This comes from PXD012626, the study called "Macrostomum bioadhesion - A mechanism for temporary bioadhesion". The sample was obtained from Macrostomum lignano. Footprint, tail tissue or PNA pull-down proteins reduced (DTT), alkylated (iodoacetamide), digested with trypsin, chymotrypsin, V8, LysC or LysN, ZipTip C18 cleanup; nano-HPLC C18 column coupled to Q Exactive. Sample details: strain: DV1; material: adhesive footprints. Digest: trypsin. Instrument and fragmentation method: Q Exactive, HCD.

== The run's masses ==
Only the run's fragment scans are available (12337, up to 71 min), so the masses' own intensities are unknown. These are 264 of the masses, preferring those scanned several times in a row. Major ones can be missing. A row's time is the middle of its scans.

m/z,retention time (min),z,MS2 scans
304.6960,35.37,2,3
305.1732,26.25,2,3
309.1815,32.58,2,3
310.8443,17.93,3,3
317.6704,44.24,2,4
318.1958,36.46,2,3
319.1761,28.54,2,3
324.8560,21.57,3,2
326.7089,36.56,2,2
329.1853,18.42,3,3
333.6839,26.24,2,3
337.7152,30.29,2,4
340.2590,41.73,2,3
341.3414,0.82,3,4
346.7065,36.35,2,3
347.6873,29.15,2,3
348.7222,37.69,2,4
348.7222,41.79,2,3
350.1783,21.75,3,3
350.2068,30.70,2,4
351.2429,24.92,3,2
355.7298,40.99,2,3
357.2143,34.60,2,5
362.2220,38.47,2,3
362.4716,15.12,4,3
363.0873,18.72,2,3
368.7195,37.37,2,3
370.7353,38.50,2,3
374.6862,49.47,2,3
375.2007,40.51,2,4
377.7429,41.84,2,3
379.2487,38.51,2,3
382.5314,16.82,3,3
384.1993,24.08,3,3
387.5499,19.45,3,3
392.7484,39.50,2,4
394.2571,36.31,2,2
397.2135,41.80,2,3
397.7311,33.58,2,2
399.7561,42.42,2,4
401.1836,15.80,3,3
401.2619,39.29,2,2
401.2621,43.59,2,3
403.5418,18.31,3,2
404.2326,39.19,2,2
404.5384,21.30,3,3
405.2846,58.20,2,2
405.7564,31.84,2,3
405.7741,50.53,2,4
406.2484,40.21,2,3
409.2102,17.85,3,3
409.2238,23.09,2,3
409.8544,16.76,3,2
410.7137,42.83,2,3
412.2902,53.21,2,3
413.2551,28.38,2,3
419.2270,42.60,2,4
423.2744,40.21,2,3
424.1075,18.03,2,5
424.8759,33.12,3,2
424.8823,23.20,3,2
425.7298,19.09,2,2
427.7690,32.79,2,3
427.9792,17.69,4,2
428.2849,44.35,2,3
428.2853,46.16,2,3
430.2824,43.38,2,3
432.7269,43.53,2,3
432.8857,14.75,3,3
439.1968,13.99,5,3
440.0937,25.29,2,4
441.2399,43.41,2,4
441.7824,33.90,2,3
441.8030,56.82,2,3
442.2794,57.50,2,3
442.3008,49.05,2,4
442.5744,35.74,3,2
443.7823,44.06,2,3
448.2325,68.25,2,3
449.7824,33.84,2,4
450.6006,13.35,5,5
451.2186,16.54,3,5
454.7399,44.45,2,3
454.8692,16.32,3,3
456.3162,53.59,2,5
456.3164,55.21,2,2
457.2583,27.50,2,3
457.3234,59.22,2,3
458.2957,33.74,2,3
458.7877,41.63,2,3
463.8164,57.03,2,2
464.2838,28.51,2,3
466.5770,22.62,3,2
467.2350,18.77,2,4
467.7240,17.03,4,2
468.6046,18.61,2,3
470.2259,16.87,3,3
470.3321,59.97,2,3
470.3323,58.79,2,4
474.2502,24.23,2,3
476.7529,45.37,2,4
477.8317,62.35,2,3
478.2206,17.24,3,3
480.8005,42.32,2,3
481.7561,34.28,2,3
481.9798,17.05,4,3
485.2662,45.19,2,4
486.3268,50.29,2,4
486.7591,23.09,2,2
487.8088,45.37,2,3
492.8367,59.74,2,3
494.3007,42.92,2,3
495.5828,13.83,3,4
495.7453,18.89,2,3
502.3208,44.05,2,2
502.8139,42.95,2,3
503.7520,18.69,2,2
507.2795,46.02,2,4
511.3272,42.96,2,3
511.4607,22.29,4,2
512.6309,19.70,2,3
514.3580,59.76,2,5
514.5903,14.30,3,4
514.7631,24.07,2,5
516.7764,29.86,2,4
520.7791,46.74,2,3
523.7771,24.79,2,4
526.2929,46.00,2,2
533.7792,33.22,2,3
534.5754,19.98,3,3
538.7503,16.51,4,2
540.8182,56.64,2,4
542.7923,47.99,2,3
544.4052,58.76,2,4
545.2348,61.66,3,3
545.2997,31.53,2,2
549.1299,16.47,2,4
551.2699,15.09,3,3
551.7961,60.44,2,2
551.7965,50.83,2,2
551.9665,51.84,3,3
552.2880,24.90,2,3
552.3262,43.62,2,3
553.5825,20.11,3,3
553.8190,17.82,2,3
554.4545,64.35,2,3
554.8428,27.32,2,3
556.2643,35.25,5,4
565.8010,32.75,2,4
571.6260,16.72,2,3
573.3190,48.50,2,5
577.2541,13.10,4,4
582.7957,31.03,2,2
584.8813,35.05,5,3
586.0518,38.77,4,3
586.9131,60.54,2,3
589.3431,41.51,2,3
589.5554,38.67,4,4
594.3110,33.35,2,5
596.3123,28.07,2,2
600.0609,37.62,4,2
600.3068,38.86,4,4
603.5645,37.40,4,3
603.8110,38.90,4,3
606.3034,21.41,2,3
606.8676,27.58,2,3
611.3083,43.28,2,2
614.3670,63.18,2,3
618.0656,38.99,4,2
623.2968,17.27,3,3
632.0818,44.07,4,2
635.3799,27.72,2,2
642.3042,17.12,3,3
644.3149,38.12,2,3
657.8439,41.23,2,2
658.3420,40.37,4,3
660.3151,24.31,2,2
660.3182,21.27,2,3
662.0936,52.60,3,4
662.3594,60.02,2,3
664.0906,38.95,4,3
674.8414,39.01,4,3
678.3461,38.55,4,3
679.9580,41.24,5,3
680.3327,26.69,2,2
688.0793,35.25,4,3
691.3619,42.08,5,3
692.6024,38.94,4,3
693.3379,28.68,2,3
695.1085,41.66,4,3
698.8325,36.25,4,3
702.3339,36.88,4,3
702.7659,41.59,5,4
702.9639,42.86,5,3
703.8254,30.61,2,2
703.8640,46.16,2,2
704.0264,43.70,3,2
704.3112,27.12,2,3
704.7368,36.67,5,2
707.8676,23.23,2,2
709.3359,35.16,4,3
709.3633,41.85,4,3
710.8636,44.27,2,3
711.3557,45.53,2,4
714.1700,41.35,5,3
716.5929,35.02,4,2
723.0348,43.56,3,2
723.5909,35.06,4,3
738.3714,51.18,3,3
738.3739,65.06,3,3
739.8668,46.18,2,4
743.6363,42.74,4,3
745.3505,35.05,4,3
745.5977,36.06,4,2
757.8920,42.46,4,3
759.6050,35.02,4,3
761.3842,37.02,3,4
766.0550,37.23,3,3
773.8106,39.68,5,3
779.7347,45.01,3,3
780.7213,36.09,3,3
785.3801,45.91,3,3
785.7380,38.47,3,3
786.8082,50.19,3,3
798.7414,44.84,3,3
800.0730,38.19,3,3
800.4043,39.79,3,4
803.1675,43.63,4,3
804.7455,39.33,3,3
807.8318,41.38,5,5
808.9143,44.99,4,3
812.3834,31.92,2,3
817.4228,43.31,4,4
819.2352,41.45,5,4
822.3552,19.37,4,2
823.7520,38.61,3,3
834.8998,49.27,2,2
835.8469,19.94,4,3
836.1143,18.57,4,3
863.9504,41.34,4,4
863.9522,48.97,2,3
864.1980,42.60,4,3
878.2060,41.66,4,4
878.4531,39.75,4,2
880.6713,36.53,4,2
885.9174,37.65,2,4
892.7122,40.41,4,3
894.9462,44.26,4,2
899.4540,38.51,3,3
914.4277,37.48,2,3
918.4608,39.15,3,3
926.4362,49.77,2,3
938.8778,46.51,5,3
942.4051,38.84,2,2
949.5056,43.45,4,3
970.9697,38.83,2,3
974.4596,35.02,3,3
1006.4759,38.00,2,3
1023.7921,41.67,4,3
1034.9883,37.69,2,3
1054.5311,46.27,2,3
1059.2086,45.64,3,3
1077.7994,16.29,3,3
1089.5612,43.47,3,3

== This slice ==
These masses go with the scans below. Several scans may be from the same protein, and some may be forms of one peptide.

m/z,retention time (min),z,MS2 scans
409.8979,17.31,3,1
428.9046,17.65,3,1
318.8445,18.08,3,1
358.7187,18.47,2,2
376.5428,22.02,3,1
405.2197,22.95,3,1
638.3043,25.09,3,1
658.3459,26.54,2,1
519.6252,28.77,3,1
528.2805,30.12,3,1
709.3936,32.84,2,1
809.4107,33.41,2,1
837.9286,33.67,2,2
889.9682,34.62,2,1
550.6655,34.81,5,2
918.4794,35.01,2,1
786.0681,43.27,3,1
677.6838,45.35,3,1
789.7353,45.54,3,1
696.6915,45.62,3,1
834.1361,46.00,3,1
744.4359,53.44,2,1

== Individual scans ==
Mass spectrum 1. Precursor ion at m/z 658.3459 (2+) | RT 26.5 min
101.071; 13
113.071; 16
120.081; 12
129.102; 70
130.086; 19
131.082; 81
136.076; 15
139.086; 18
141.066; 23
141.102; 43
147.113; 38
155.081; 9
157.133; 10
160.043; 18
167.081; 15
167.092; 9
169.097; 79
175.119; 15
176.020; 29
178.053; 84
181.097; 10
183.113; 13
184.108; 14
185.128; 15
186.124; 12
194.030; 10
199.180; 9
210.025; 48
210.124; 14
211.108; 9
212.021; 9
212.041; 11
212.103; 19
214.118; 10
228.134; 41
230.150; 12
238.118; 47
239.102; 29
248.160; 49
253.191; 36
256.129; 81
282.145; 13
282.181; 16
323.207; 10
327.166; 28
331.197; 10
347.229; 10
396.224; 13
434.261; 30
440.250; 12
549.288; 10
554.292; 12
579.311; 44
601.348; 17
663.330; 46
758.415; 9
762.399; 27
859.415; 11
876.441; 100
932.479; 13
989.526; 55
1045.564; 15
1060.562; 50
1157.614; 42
Proposed peptide: [Carbamidomethyl]-TPAINVNDSVTK
Confidence in the match: 85%
Other candidates: none
Source protein: Adenosylhomocysteinase (BOX15_Mlig007282g1, A0A267DL78)
Labelled peaks:
- 876.44: y8
- 131.08: a1
- 256.13: b2
- 169.10: int PA
- 129.10: y1-H2O
- 989.53: y9
- 1060.56: y10
- 248.16: y2
- 238.12: b2-H2O
- 663.33: y6
- 579.31: y11++
- 141.10: int PA-CO
- 1157.61: y11
- 228.13: a2
- 147.11: y1
- 434.26: y4
- 327.17: b3
- 762.40: y7
- 130.09: y1-NH3
- 282.18: int PAI
- 185.13: int AI
- 396.22: int PAIN
- 554.29: b5
- 440.25: b4
- 230.15: y2-H2O
- 186.12: int NV-CO
- 859.42: y8-NH3
- 347.23: y3
- 214.12: int NV
- 549.29: y5
- 157.13: int AI-CO

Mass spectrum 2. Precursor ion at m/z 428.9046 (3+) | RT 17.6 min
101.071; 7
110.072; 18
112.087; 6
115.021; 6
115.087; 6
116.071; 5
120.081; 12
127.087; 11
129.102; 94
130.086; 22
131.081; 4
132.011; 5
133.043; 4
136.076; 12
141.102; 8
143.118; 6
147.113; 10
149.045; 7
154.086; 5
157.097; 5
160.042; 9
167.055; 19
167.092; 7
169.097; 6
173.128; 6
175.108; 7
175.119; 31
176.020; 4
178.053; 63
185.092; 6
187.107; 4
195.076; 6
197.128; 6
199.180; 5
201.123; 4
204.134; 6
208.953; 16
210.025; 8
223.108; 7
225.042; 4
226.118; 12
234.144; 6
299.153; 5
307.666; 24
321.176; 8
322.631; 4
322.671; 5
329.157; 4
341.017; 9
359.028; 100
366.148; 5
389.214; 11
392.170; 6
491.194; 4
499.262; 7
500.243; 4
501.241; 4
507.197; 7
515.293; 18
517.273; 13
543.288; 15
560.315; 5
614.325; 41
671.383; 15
Proposed peptide: [Carbamidomethyl]-RDTIKPQVDR
Confidence in the match: 55%
Other candidates: RD[Carbamidomethyl]TIKPQVDR - 15%
Localization is not certain.
Source protein: Adenosylhomocysteinase (BOX15_Mlig007282g1, A0A267DL78), if the peptide is right
Labelled peaks (best match):
- 614.33: y5
- 175.12: y1
- 307.67: y5++
- 515.29: a4
- 543.29: b4
- 671.38: b5
- 517.27: y4
- 389.21: y3
- 101.07: imm(Q)
- 499.26: y4-H2O
- 112.09: imm(R-NH3)
- 299.15: y5-NH3++
- 500.24: y4-NH3
- 329.16: b2

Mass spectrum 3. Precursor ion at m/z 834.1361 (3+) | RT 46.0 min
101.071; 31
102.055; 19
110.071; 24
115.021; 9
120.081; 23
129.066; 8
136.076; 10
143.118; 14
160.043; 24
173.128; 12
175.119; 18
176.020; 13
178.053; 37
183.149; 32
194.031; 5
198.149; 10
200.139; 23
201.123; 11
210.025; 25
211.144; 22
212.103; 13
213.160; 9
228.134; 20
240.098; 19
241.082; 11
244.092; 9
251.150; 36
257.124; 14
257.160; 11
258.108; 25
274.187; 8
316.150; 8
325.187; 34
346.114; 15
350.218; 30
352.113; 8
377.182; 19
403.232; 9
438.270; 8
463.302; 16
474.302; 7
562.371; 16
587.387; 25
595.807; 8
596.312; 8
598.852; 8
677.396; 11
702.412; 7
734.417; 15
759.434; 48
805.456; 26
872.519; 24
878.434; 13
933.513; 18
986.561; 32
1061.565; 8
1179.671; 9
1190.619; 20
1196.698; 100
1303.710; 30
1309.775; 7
Proposed peptide: LHVLVDGAQQELPLNIGDLSIVR isolated at M+1
Confidence in the match: 99%
Other candidates: none
Source protein: VWFD domain-containing protein (BOX15_Mlig016013g5, A0A267E9Q3)
Labelled peaks:
- 1196.70: y11
- 759.43: y7
- 251.15: b2
- 325.19: int PLN
- 986.56: y9
- 183.15: int LP-CO
- 101.07: imm(Q)
- 350.22: b3
- 1303.71: b12
- 805.46: b8
- 587.39: y5
- 258.11: int QE
- 872.52: y8
- 110.07: imm(H)
- 200.14: int LN-CO
- 211.14: int LP
- 228.13: int LN
- 1190.62: b11
- 102.06: imm(E)
- 240.10: int QE-H2O
- 933.51: b9
- 175.12: y1
- 463.30: b4
- 562.37: b5
- 734.42: b7
- 257.12: int QQ
- 173.13: int LS-CO
- 257.16: y2-NH3
- 677.40: b6
- 201.12: int LS
- 244.09: int DGA
- 1179.67: y11-NH3
- 403.23: b8++
- 213.16: int VL
- 596.31: b11++ isotope
- 595.81: b11++
- 129.07: int GA
- 1061.57: b10
- 438.27: int LPLN
- 274.19: y2
- 598.85: y11++
- 316.15: int DLS
- 702.41: y6
- 1309.78: y12
- 474.30: y4

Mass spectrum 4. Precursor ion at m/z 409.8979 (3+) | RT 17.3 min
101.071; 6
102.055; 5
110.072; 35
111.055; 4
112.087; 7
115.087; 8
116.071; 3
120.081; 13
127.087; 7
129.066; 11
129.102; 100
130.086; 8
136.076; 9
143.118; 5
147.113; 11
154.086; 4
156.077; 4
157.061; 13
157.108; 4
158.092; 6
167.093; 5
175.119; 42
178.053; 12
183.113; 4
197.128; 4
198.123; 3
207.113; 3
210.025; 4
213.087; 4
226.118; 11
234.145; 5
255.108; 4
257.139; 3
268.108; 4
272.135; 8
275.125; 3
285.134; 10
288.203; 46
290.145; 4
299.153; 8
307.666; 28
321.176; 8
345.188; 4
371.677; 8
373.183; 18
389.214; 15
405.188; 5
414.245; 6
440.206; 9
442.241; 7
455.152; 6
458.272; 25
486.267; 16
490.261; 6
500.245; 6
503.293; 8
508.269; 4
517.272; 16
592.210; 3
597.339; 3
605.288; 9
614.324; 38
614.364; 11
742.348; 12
Proposed peptide: RDTIKPQVDR
Confidence in the match: 99%
Other candidates: none
Source protein: Adenosylhomocysteinase (BOX15_Mlig007282g1, A0A267DL78)
Labelled peaks:
- 175.12: y1
- 614.32: y5
- 307.67: y5++
- 458.27: a4
- 373.18: b3
- 486.27: b4
- 517.27: y4
- 389.21: y3
- 614.36: b5
- 299.15: y5-NH3++
- 272.14: b2
- 112.09: imm(R-NH3)
- 101.07: imm(Q)
- 500.25: y4-NH3
- 158.09: y1-NH3
- 345.19: a3
- 157.11: y1-H2O
- 290.15: y2
- 255.11: b2-NH3
- 597.34: b5-NH3

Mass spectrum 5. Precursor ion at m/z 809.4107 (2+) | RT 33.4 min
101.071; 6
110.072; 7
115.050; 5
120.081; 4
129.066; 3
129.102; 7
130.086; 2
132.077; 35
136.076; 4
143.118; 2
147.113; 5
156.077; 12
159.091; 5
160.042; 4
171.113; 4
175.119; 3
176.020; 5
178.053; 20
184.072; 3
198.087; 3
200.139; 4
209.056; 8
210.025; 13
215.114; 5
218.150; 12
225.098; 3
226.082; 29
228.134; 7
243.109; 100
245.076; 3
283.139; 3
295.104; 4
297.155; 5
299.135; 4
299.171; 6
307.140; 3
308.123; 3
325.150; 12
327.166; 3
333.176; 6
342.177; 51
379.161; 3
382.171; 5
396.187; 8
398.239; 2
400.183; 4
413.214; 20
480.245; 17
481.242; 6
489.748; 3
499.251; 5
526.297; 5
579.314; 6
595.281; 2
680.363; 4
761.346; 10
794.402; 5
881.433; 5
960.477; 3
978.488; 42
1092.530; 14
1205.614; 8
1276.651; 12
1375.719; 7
Proposed peptide: NQVALNPSNTVFDAK
Confidence in the match: 99%
Other candidates: none
Source protein: Heat shock cognate 71 kDa protein (A0A1I8I9V9)
Labelled peaks:
- 243.11: b2
- 342.18: b3
- 978.49: y9
- 226.08: b2-NH3
- 413.21: b4
- 480.25: y4
- 1092.53: y10
- 325.15: b3-NH3
- 218.15: y2
- 1276.65: y12
- 396.19: b4-NH3
- 1205.61: y11
- 228.13: int QV
- 129.10: y1-H2O
- 1375.72: y13
- 101.07: imm(Q)
- 333.18: y3
- 579.31: y5
- 299.17: int QVA
- 526.30: b5
- 794.40: y7
- 215.11: a2
- 499.25: int PSNTV
- 147.11: y1
- 881.43: y8
- 171.11: int VA
- 299.14: int NPS
- 400.18: int PSNT
- 120.08: imm(F)
- 680.36: y6
- 200.14: y2-H2O
- 489.75: y9++
- 960.48: y9-H2O
- 225.10: b2-H2O
- 130.09: y1-NH3
- 143.12: int VA-CO
- 398.24: int VALN

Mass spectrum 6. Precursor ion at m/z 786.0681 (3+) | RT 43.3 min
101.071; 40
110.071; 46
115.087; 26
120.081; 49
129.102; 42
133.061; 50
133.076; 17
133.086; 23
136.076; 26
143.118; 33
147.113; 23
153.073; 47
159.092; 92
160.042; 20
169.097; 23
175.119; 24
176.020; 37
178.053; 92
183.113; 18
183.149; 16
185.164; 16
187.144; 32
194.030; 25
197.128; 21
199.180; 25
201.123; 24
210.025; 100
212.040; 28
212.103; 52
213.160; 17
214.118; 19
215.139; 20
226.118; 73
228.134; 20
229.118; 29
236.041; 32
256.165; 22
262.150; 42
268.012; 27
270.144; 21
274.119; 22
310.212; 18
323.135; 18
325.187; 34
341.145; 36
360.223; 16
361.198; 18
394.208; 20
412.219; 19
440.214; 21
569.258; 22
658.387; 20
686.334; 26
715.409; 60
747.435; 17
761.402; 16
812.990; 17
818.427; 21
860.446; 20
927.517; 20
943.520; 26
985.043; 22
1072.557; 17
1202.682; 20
Proposed peptide: ETQVEVPQVSWEDIGGLQNVK isolated at M+1
Confidence in the match: 90%
Other candidates: none
Source protein: a variant or close relative of vesicle-fusing ATPase (A0A1I8IKM7)
Labelled peaks:
- 159.09: imm(W)
- 715.41: y7
- 129.10: y1-H2O
- 101.07: imm(Q)
- 341.15: b3-H2O
- 686.33: b6
- 943.52: y9
- 147.11: y1
- 569.26: b5-H2O
- 440.21: b4-H2O
- 658.39: y6
- 1072.56: y10
- 360.22: y3

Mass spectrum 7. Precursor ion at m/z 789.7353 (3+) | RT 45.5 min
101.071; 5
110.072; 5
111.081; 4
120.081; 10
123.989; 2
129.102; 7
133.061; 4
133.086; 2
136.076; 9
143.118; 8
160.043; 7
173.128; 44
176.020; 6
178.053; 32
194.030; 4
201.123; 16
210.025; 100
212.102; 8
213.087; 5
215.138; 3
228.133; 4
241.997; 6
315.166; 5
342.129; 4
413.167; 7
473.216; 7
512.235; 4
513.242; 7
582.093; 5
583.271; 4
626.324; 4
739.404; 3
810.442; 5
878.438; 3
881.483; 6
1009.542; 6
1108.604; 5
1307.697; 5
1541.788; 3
Proposed peptide: SINPDEAVAYGAAVQAAILH[Carbamidomethyl]GDK
Confidence in the match: 65%
Other candidates: SINPDEAVAYGAAVQAAILHGD[Carbamidomethyl]K - 5%
Localization is not certain.
Source protein: Heat shock cognate 71 kDa protein (A0A1I8I9V9), if the peptide is right
Labelled peaks (best match):
- 173.13: a2
- 201.12: b2
- 136.08: imm(Y)
- 129.10: y1-H2O
- 413.17: int PDEA
- 513.24: y4
- 1009.54: y9
- 881.48: y8
- 1307.70: y13
- 810.44: y7
- 101.07: imm(Q)
- 315.17: b3
- 110.07: imm(H)
- 1108.60: y10
- 342.13: int PDE
- 626.32: y5
- 512.24: int PDEAV
- 583.27: int PDEAVA
- 1541.79: y15
- 739.40: y6

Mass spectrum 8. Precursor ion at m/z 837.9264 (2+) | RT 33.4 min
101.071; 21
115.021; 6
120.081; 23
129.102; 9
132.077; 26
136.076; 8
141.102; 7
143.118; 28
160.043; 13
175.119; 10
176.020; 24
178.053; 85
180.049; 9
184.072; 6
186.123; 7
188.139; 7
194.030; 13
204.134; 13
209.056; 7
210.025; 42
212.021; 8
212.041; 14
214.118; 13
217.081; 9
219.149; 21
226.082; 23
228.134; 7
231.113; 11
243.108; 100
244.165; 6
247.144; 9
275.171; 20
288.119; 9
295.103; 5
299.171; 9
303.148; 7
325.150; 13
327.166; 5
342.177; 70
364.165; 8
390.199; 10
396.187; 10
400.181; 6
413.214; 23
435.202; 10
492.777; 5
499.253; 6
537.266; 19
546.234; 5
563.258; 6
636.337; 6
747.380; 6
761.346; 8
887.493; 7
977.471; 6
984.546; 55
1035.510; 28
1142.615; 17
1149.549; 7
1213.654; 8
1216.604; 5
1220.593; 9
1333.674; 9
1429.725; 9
Proposed peptide: unidentified

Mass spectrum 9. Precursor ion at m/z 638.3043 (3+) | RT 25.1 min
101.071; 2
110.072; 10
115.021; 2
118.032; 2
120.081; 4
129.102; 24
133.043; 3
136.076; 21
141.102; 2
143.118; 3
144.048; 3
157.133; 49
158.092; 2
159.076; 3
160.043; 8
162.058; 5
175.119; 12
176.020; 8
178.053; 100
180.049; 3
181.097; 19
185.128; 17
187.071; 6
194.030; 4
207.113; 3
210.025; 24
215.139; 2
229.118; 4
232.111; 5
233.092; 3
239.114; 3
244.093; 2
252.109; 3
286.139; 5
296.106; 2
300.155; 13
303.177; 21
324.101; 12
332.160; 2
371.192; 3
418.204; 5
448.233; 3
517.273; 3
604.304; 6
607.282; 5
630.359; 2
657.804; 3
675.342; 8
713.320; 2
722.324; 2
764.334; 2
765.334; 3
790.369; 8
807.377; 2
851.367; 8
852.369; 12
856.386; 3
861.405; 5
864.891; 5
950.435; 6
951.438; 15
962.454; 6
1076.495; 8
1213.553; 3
Proposed peptide: ALDAVETHNTADASVDGAR
Confidence in the match: 99%
Other candidates: none
Source protein: VWFD domain-containing protein (BOX15_Mlig016013g5, A0A267E9Q3)
Labelled peaks:
- 157.13: a2
- 303.18: y3
- 185.13: b2
- 300.16: b3
- 175.12: y1
- 110.07: imm(H)
- 1076.50: y11
- 675.34: y7
- 790.37: y8
- 604.30: y6
- 962.45: y10
- 864.89: y17++
- 286.14: int DAV
- 607.28: y12++
- 418.20: y4
- 861.41: y9
- 517.27: y5
- 1213.55: y12
- 371.19: b4
- 856.39: y17-NH3++
- 657.80: y13++
- 244.09: int DGA
- 158.09: y1-NH3
- 807.38: y16++
- 713.32: y14-H2O++
- 722.32: y14++

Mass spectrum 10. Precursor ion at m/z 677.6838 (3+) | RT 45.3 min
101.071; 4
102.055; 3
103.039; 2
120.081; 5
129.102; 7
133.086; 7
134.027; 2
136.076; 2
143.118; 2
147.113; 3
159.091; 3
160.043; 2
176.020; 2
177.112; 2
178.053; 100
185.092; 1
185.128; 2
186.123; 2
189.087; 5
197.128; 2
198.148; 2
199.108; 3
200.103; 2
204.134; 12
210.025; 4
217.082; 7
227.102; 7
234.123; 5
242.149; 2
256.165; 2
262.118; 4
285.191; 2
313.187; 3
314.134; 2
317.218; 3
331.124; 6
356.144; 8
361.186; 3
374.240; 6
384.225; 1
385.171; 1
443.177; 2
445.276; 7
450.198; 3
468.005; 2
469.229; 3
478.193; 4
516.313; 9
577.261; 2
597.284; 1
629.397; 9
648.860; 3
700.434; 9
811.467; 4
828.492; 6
Proposed peptide: SENFVASPEELQALAAGIGK
Confidence in the match: 99%
Other candidates: none
Source protein: Profilin (BOX15_Mlig021957g1, A0A267E4Y7)
Labelled peaks:
- 204.13: y2
- 700.43: y8
- 516.31: y6
- 629.40: y7
- 356.14: int PEE
- 129.10: y1-H2O
- 217.08: b2
- 445.28: y5
- 374.24: y4
- 331.12: b3
- 828.49: y9
- 120.08: imm(F)
- 189.09: a2
- 101.07: imm(Q)
- 478.19: b4
- 811.47: y9-NH3
- 102.06: imm(E)
- 147.11: y1
- 361.19: int NFV
- 450.20: a4
- 317.22: y3
- 469.23: int PEEL
- 648.86: y13++
- 313.19: int LQA
- 186.12: y2-H2O
- 577.26: b5
- 443.18: int SPEE
- 256.17: int ALA
- 200.10: int AAG
- 242.15: int AGI
- 314.13: int SPE
- 384.23: int QALA
- 597.28: int PEELQ
- 385.17: int ASPE

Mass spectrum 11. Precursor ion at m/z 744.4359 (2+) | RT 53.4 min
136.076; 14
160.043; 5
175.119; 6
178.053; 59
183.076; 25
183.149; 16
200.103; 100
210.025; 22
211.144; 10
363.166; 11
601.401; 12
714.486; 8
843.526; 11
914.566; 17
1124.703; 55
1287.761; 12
Proposed peptide: AQYPLAELVTLLR isolated at M+1
Confidence in the match: 99%
Other candidates: none
Source protein: NAD(P) transhydrogenase, mitochondrial (BOX15_Mlig031306g1, A0A267GWT1)
Labelled peaks:
- 200.10: b2
- 1124.70: y10
- 183.08: b2-NH3
- 914.57: y8
- 183.15: int PL-CO
- 136.08: imm(Y)
- 601.40: y5
- 1287.76: y11
- 843.53: y7
- 363.17: b3
- 211.14: int PL
- 714.49: y6
- 175.12: y1

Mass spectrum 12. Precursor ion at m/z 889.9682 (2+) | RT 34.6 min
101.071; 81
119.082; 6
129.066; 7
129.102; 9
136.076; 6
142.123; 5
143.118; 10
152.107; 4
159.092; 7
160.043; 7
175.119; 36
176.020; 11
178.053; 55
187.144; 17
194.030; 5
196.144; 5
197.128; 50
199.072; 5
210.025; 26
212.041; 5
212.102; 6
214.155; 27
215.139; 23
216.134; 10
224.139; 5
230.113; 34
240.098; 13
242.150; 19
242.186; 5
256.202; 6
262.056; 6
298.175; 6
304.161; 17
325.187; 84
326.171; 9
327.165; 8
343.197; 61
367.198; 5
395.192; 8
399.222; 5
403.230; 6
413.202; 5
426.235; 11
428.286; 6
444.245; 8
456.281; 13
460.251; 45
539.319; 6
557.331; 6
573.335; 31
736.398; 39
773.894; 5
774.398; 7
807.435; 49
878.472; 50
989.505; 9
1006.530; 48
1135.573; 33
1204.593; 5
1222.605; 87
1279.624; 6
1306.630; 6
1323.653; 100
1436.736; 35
Proposed peptide: LTQLTSEQAAYLGVER
Confidence in the match: 99%
Other candidates: none
Source protein: Adenosylhomocysteinase (BOX15_Mlig007282g1, A0A267DL78)
Labelled peaks:
- 1323.65: y12
- 1222.61: y11
- 325.19: b3-H2O
- 101.07: imm(Q)
- 343.20: b3
- 878.47: y8
- 197.13: b2-H2O
- 807.44: y7
- 1006.53: y9
- 460.25: y4
- 736.40: y6
- 175.12: y1
- 1436.74: y13
- 230.11: int TQ
- 1135.57: y10
- 573.34: y5
- 214.16: int QL-CO
- 215.14: b2
- 242.15: int QL
- 304.16: y2
- 187.14: a2
- 456.28: b4
- 326.17: b3-NH3
- 989.51: y9-NH3
- 444.25: int TQLT
- 774.40: y14-H2O++ isotope
- 557.33: b5
- 136.08: imm(Y)
- 428.29: a4
- 1306.63: y12-NH3
- 539.32: b5-H2O
- 403.23: y3
- 212.10: int TQ-H2O
- 773.89: y14-H2O++
- 1204.59: y11-H2O
- 399.22: int LGVE

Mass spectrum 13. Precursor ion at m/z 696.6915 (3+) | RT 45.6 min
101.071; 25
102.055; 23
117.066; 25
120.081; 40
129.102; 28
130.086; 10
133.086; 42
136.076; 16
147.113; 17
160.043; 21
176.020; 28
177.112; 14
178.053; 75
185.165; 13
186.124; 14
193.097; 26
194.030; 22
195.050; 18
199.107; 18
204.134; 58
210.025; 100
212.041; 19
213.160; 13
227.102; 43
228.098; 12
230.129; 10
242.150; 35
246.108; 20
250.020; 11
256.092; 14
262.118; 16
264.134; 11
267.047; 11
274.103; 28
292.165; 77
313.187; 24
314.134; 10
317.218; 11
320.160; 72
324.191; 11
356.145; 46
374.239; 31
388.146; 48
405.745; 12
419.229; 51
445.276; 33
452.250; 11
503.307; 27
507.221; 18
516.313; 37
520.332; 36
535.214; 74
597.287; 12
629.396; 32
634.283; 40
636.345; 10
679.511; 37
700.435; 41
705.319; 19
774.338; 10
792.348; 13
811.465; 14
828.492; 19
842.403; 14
Compared with scan 10, this peptide measures about 57.02 Da heavier. The peaks in common include scan 10's y2, y3, y4, y5, y6, y7, y8 and y9. Shifted by that mass: scan 10's b2 to 274.10, b3 to 388.15, b4 to 535.21, b5 to 634.28.
Proposed peptide: [Carbamidomethyl]-SENFVASPEELQALAAGIGK
Confidence in the match: 75%
Other candidates: none
Source protein: Profilin (BOX15_Mlig021957g1, A0A267E4Y7), if the peptide is right
Labelled peaks:
- 535.21: b4
- 204.13: y2
- 388.15: b3
- 356.15: int PEE
- 700.44: y8
- 120.08: imm(F)
- 634.28: b5
- 516.31: y6
- 242.15: int AGI
- 445.28: y5
- 629.40: y7
- 374.24: y4
- 129.10: y1-H2O
- 274.10: b2
- 117.07: a1
- 101.07: imm(Q)
- 313.19: int LQA
- 102.06: imm(E)
- 246.11: a2
- 828.49: y9
- 705.32: b6
- 507.22: a4
- 147.11: y1
- 186.12: y2-H2O
- 811.47: y9-NH3
- 256.09: b2-H2O
- 792.35: b7
- 597.29: int PEELQ
- 317.22: y3
- 774.34: b7-H2O
- 314.13: int SPE
- 130.09: y1-NH3

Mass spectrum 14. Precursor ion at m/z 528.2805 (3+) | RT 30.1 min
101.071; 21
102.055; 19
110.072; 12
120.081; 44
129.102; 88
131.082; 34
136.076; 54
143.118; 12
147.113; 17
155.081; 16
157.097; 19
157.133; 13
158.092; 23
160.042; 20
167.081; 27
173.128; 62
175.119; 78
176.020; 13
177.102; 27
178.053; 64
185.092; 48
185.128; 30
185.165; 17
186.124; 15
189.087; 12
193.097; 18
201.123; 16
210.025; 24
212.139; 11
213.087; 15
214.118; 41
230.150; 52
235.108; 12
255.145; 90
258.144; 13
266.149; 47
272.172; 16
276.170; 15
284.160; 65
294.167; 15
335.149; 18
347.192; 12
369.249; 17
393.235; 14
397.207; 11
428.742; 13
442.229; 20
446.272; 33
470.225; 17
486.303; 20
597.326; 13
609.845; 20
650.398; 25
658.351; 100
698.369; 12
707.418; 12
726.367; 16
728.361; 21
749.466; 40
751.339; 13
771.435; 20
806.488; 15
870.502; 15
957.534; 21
Proposed peptide: RHVFGEPDALIAEK isolated at M+1
Confidence in the match: 55%
Other candidates: none
Source protein: Triosephosphate isomerase (A0A1I8GTQ0), if the peptide is right
Labelled peaks:
- 129.10: y1-H2O
- 120.08: imm(F)
- 102.06: imm(E)
- 147.11: y1
- 726.37: b6
- 294.17: b2
- 393.24: b3
- 428.74: y8++
- 597.33: b5
- 258.14: y2-H2O
- 698.37: a6
- 347.19: y3
- 110.07: imm(H)
- 397.21: y11+++

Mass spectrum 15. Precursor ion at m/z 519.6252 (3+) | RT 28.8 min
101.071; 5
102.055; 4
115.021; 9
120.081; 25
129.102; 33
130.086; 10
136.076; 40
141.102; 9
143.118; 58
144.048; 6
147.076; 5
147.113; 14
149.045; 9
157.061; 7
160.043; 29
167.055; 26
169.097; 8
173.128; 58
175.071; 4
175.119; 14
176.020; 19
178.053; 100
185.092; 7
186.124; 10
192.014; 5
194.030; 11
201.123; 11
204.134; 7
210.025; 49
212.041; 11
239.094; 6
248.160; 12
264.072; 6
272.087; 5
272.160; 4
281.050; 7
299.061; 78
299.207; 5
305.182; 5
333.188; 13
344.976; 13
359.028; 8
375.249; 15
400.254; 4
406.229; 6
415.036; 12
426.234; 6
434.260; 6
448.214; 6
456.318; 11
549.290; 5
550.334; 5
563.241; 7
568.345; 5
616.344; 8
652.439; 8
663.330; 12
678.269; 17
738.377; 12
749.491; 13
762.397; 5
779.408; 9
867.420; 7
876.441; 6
Against scan 1, this peptide measures about 241.18 Da heavier. Shared peaks include scan 1's y1, y2, y4, y5, y6, y7 and y8. Shifted by that mass: that scan's b3 to 568.35 (b5 here).
Proposed peptide: [Carbamidomethyl]-LKTPAINVNDSVTK
Confidence in the match: 70%
Other candidates: LK[Carbamidomethyl]TPAINVNDSVTK - 5%
Localization is not certain.
Source protein: Adenosylhomocysteinase (BOX15_Mlig007282g1, A0A267DL78), if the peptide is right
Labelled peaks (best match):
- 143.12: a1
- 129.10: y1-H2O
- 147.11: y1
- 663.33: y6
- 248.16: y2
- 130.09: y1-NH3
- 141.10: b2-H2O++
- 876.44: y8
- 434.26: y4
- 762.40: y7
- 550.33: b5-H2O
- 299.21: b2
- 568.35: b5
- 549.29: y5
- 400.25: b3

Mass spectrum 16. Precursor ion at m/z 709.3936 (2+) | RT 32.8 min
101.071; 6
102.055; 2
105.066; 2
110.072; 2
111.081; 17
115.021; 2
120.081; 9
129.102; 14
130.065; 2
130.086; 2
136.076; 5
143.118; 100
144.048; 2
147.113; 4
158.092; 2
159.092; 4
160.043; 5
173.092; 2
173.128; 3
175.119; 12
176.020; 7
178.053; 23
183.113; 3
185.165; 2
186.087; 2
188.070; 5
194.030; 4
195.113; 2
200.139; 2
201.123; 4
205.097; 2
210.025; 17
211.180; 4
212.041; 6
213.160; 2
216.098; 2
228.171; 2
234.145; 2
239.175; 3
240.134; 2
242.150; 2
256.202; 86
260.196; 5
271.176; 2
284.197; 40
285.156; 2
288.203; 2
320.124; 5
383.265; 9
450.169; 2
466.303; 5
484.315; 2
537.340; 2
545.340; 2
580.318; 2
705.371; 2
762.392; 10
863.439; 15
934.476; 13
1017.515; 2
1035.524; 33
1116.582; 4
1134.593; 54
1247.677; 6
Proposed peptide: [Carbamidomethyl]-IIVTATGC[Carbamidomethyl]SGIIR
Confidence in the match: 80%
Other candidates: none
Source protein: Adenosylhomocysteinase (BOX15_Mlig007282g1, A0A267DL78), if the peptide is right
Labelled peaks:
- 143.12: a1
- 256.20: a2
- 1134.59: y11
- 284.20: b2
- 1035.52: y10
- 863.44: y8
- 934.48: y9
- 175.12: y1
- 762.39: y7
- 383.27: b3
- 1247.68: y12
- 466.30: b4-H2O
- 1116.58: y11-H2O
- 201.12: int VT
- 173.13: int VT-CO
- 183.11: int VT-H2O
- 705.37: y6
- 288.20: y2
- 158.09: y1-NH3
- 537.34: b5-H2O
- 173.09: int TA
- 545.34: y5
- 185.17: int IV-CO
- 271.18: y2-NH3
- 213.16: int IV
- 484.32: b4

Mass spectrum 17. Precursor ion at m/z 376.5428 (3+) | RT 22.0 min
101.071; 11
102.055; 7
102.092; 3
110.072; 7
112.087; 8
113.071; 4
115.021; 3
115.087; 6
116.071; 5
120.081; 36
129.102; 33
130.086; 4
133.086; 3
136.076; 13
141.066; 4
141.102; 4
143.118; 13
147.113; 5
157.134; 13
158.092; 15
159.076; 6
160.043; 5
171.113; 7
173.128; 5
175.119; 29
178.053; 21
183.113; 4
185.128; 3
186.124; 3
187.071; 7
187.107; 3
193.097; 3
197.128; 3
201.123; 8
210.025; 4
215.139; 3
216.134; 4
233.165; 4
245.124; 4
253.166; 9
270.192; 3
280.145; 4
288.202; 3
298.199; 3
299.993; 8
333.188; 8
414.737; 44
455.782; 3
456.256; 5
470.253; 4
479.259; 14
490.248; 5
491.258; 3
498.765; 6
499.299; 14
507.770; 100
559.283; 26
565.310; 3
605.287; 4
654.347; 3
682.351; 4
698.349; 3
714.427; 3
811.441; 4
Proposed peptide: LGELRPEASR
Confidence in the match: 99%
Other candidates: none
Source protein: VWFD domain-containing protein (BOX15_Mlig016013g5, A0A267E9Q3)
Labelled peaks:
- 507.77: y9++
- 414.74: y7++
- 175.12: y1
- 559.28: y5
- 158.09: y1-NH3
- 479.26: y8++
- 143.12: a2
- 333.19: y3
- 112.09: imm(R-NH3)
- 171.11: b2
- 187.07: int GE
- 102.06: imm(E)
- 498.77: y9-H2O++
- 159.08: int AS
- 456.26: int GELR
- 141.07: int AS-H2O
- 280.15: y5++
- 811.44: y7-NH3
- 245.12: y2-NH3
- 470.25: y8-H2O++
- 270.19: int LR

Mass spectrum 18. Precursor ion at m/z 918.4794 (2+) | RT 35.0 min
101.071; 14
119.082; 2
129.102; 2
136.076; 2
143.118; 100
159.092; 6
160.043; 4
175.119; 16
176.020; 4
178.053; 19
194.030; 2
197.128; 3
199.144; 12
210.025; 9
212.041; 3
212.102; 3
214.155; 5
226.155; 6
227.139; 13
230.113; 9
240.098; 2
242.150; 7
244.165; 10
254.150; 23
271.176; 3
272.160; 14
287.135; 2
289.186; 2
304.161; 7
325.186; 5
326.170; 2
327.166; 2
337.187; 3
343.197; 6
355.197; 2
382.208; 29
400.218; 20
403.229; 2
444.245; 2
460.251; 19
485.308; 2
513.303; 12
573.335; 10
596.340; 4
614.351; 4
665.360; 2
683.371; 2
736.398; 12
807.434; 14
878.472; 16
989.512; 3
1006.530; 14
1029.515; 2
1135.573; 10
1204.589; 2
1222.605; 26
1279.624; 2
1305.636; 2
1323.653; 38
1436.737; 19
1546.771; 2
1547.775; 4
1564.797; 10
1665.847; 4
Relative to scan 12, the neutral mass is about 57.02 Da heavier. Recurring here: that scan's y6, y7, y8, y9, y10, y11, y12 and y13. Shifted by that mass: that scan's b2 to 272.16, b3 to 400.22, b4 to 513.30, b5 to 614.35.
Proposed peptide: [Carbamidomethyl]-LTQLTSEQAAYLGVER
Confidence in the match: 75%
Other candidates: none
Source protein: Adenosylhomocysteinase (BOX15_Mlig007282g1, A0A267DL78), if the peptide is right
Labelled peaks:
- 143.12: a1
- 1323.65: y12
- 382.21: b3-H2O
- 1222.61: y11
- 254.15: b2-H2O
- 400.22: b3
- 460.25: y4
- 1436.74: y13
- 175.12: y1
- 878.47: y8
- 272.16: b2
- 1006.53: y9
- 101.07: imm(Q)
- 807.43: y7
- 736.40: y6
- 513.30: b4
- 244.17: a2
- 1135.57: y10
- 1564.80: y14
- 573.34: y5
- 230.11: int TQ
- 242.15: int QL
- 304.16: y2
- 343.20: int TQL
- 214.16: int QL-CO
- 325.19: int TQL-H2O
- 1665.85: y15
- 1547.78: y14-NH3
- 596.34: b5-H2O
- 614.35: b5
- 212.10: int TQ-H2O
- 989.51: y9-NH3
- 1029.52: b9
- 403.23: y3
- 485.31: a4
- 1305.64: y12-H2O
- 136.08: imm(Y)
- 1546.77: y14-H2O
- 444.25: int TQLT
- 287.14: y2-NH3
- 1204.59: y11-H2O
- 683.37: b6-H2O

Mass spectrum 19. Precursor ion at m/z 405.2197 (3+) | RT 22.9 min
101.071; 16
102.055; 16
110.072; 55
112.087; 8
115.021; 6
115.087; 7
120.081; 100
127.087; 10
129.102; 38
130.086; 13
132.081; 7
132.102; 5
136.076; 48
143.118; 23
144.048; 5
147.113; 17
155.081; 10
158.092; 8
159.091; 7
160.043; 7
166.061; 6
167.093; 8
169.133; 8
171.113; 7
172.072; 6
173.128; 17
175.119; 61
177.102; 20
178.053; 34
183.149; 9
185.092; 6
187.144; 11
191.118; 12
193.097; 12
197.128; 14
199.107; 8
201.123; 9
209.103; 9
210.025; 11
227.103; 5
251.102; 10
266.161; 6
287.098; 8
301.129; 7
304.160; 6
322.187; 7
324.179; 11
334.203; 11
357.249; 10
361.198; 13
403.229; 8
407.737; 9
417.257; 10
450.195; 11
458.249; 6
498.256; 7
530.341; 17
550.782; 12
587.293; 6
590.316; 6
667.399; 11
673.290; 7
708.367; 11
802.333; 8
Proposed peptide: LGNDFHINKR
Confidence in the match: 99%
Other candidates: none
Source protein: Uncharacterized protein (BOX15_Mlig012633g1, A0A267DWG8)
Labelled peaks:
- 120.08: imm(F)
- 175.12: y1
- 110.07: imm(H)
- 143.12: a2
- 530.34: y4
- 550.78: y9++
- 667.40: y5
- 334.20: y5++
- 417.26: y3
- 407.74: y6++
- 112.09: imm(R-NH3)
- 287.10: int GND
- 158.09: y1-NH3
- 171.11: b2

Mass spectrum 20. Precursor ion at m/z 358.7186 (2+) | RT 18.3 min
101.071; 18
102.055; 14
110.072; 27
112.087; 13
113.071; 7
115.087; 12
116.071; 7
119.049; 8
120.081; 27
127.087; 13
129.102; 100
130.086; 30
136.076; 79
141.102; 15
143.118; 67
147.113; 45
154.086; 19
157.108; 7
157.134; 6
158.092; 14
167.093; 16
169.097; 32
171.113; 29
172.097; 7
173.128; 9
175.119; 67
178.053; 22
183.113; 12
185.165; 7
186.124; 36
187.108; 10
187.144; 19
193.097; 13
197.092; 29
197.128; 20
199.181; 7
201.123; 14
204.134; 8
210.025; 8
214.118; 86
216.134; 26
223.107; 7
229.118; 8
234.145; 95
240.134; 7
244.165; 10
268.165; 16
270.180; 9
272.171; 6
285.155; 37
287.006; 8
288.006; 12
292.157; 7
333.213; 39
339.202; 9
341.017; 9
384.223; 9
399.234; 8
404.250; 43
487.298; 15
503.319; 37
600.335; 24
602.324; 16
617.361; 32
Proposed peptide: VNAVVSK
Confidence in the match: 60%
Other candidates: VNVAVSK - 30%
Another sequence also explains some of the peaks.
Labelled peaks (best match):
- 129.10: y1-H2O
- 234.15: y2
- 214.12: b2
- 147.11: y1
- 333.21: y3
- 503.32: y5
- 285.16: b3
- 186.12: a2
- 617.36: y6
- 130.09: y1-NH3
- 197.09: b2-NH3
- 216.13: y2-H2O
- 600.34: y6-NH3
- 270.18: int AVV
- 384.22: b4

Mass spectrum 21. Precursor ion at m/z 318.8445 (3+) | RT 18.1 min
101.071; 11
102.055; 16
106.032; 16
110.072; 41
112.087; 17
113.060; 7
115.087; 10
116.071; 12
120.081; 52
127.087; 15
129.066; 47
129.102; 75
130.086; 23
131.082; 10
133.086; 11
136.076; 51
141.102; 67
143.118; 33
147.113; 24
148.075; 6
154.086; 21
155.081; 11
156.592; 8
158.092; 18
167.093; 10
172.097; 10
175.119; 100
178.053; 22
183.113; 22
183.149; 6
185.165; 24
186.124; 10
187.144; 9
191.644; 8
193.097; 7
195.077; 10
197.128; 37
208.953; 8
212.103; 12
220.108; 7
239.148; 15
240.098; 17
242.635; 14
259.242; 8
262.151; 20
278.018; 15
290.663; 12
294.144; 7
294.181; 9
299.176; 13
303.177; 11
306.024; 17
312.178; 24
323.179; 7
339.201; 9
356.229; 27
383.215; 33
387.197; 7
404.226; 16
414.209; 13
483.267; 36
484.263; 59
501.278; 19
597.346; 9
Proposed peptide: EQVLTAHR isolated at M+1
Confidence in the match: 99%
Other candidates: none
Source protein: VWFD domain-containing protein (BOX15_Mlig016013g5, A0A267E9Q3)
Labelled peaks:
- 175.12: y1
- 484.26: y4
- 110.07: imm(H)
- 383.22: y3
- 312.18: y2
- 158.09: y1-NH3
- 240.10: b2-H2O
- 112.09: imm(R-NH3)
- 102.06: a1
- 404.23: y7-NH3++
- 242.64: y4++
- 299.18: y5++
- 290.66: y5-NH3++
- 101.07: imm(Q)
- 597.35: y5
- 156.59: y2++

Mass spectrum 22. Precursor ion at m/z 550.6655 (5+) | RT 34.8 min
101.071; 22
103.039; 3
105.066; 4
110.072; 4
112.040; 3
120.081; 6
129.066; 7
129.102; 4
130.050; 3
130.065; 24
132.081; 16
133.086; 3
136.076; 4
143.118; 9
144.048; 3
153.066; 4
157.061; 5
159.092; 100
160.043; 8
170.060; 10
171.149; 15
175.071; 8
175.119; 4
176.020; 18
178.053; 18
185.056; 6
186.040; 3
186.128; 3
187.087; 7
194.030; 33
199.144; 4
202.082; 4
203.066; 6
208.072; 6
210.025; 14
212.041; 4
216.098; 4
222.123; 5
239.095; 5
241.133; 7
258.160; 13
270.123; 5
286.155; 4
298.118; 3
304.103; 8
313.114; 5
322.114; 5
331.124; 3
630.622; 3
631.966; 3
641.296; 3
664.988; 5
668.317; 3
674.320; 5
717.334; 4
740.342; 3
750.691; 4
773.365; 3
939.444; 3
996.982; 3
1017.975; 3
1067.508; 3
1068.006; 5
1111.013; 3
Proposed peptide: no reliable match

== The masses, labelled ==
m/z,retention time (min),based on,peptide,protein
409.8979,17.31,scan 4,RDTIKPQVDR,Adenosylhomocysteinase (A0A267DL78)
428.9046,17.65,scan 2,[Carbamidomethyl]-RDTIKPQVDR (uncertain),"Adenosylhomocysteinase (A0A267DL78), if the peptide is right"
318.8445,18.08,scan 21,EQVLTAHR isolated at M+1,VWFD domain-containing protein (A0A267E9Q3)
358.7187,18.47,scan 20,VNAVVSK (uncertain),-
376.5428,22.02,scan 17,LGELRPEASR,VWFD domain-containing protein (A0A267E9Q3)
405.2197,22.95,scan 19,LGNDFHINKR,Uncharacterized protein (A0A267DWG8)
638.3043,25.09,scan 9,ALDAVETHNTADASVDGAR,VWFD domain-containing protein (A0A267E9Q3)
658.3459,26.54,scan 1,[Carbamidomethyl]-TPAINVNDSVTK,Adenosylhomocysteinase (A0A267DL78)
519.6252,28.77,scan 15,[Carbamidomethyl]-LKTPAINVNDSVTK (uncertain),"Adenosylhomocysteinase (A0A267DL78), if the peptide is right"
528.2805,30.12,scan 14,RHVFGEPDALIAEK isolated at M+1 (uncertain),"Triosephosphate isomerase (A0A1I8GTQ0), if the peptide is right"
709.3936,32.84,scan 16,[Carbamidomethyl]-IIVTATGC[Carbamidomethyl]SGIIR (uncertain),"Adenosylhomocysteinase (A0A267DL78), if the peptide is right"
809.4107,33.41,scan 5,NQVALNPSNTVFDAK,Heat shock cognate 71 kDa protein (A0A1I8I9V9)
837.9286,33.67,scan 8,unlabelled,-
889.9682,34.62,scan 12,LTQLTSEQAAYLGVER,Adenosylhomocysteinase (A0A267DL78)
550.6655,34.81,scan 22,unlabelled,-
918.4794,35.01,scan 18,[Carbamidomethyl]-LTQLTSEQAAYLGVER (uncertain),"Adenosylhomocysteinase (A0A267DL78), if the peptide is right"
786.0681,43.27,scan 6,ETQVEVPQVSWEDIGGLQNVK isolated at M+1,a variant or close relative of vesicle-fusing ATPase (A0A1I8IKM7)
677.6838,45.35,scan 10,SENFVASPEELQALAAGIGK,Profilin (A0A267E4Y7)
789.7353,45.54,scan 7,SINPDEAVAYGAAVQAAILH[Carbamidomethyl]GDK (uncertain),"Heat shock cognate 71 kDa protein (A0A1I8I9V9), if the peptide is right"
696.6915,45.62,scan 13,[Carbamidomethyl]-SENFVASPEELQALAAGIGK (uncertain),"Profilin (A0A267E4Y7), if the peptide is right"
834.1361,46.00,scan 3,LHVLVDGAQQELPLNIGDLSIVR isolated at M+1,VWFD domain-containing protein (A0A267E9Q3)
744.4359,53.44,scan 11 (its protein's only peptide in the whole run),AQYPLAELVTLLR isolated at M+1,"NAD(P) transhydrogenase, mitochondrial (A0A267GWT1) (rests on one peptide)"

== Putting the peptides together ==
- Scans 1, 4 and 12: 3 peptides of Adenosylhomocysteinase (BOX15_Mlig007282g1, A0A267DL78). These scans cover residues 175-186, 317-326 and 403-418 of its 429 residues. Scans 2, 15, 16 and 18 may belong here too.
- Scans 3, 9, 17 and 21: 4 peptides of VWFD domain-containing protein (BOX15_Mlig016013g5, A0A267E9Q3). These scans cover residues 1716-1723, 1967-1989, 2260-2278 and 2292-2301 of its 2457 residues.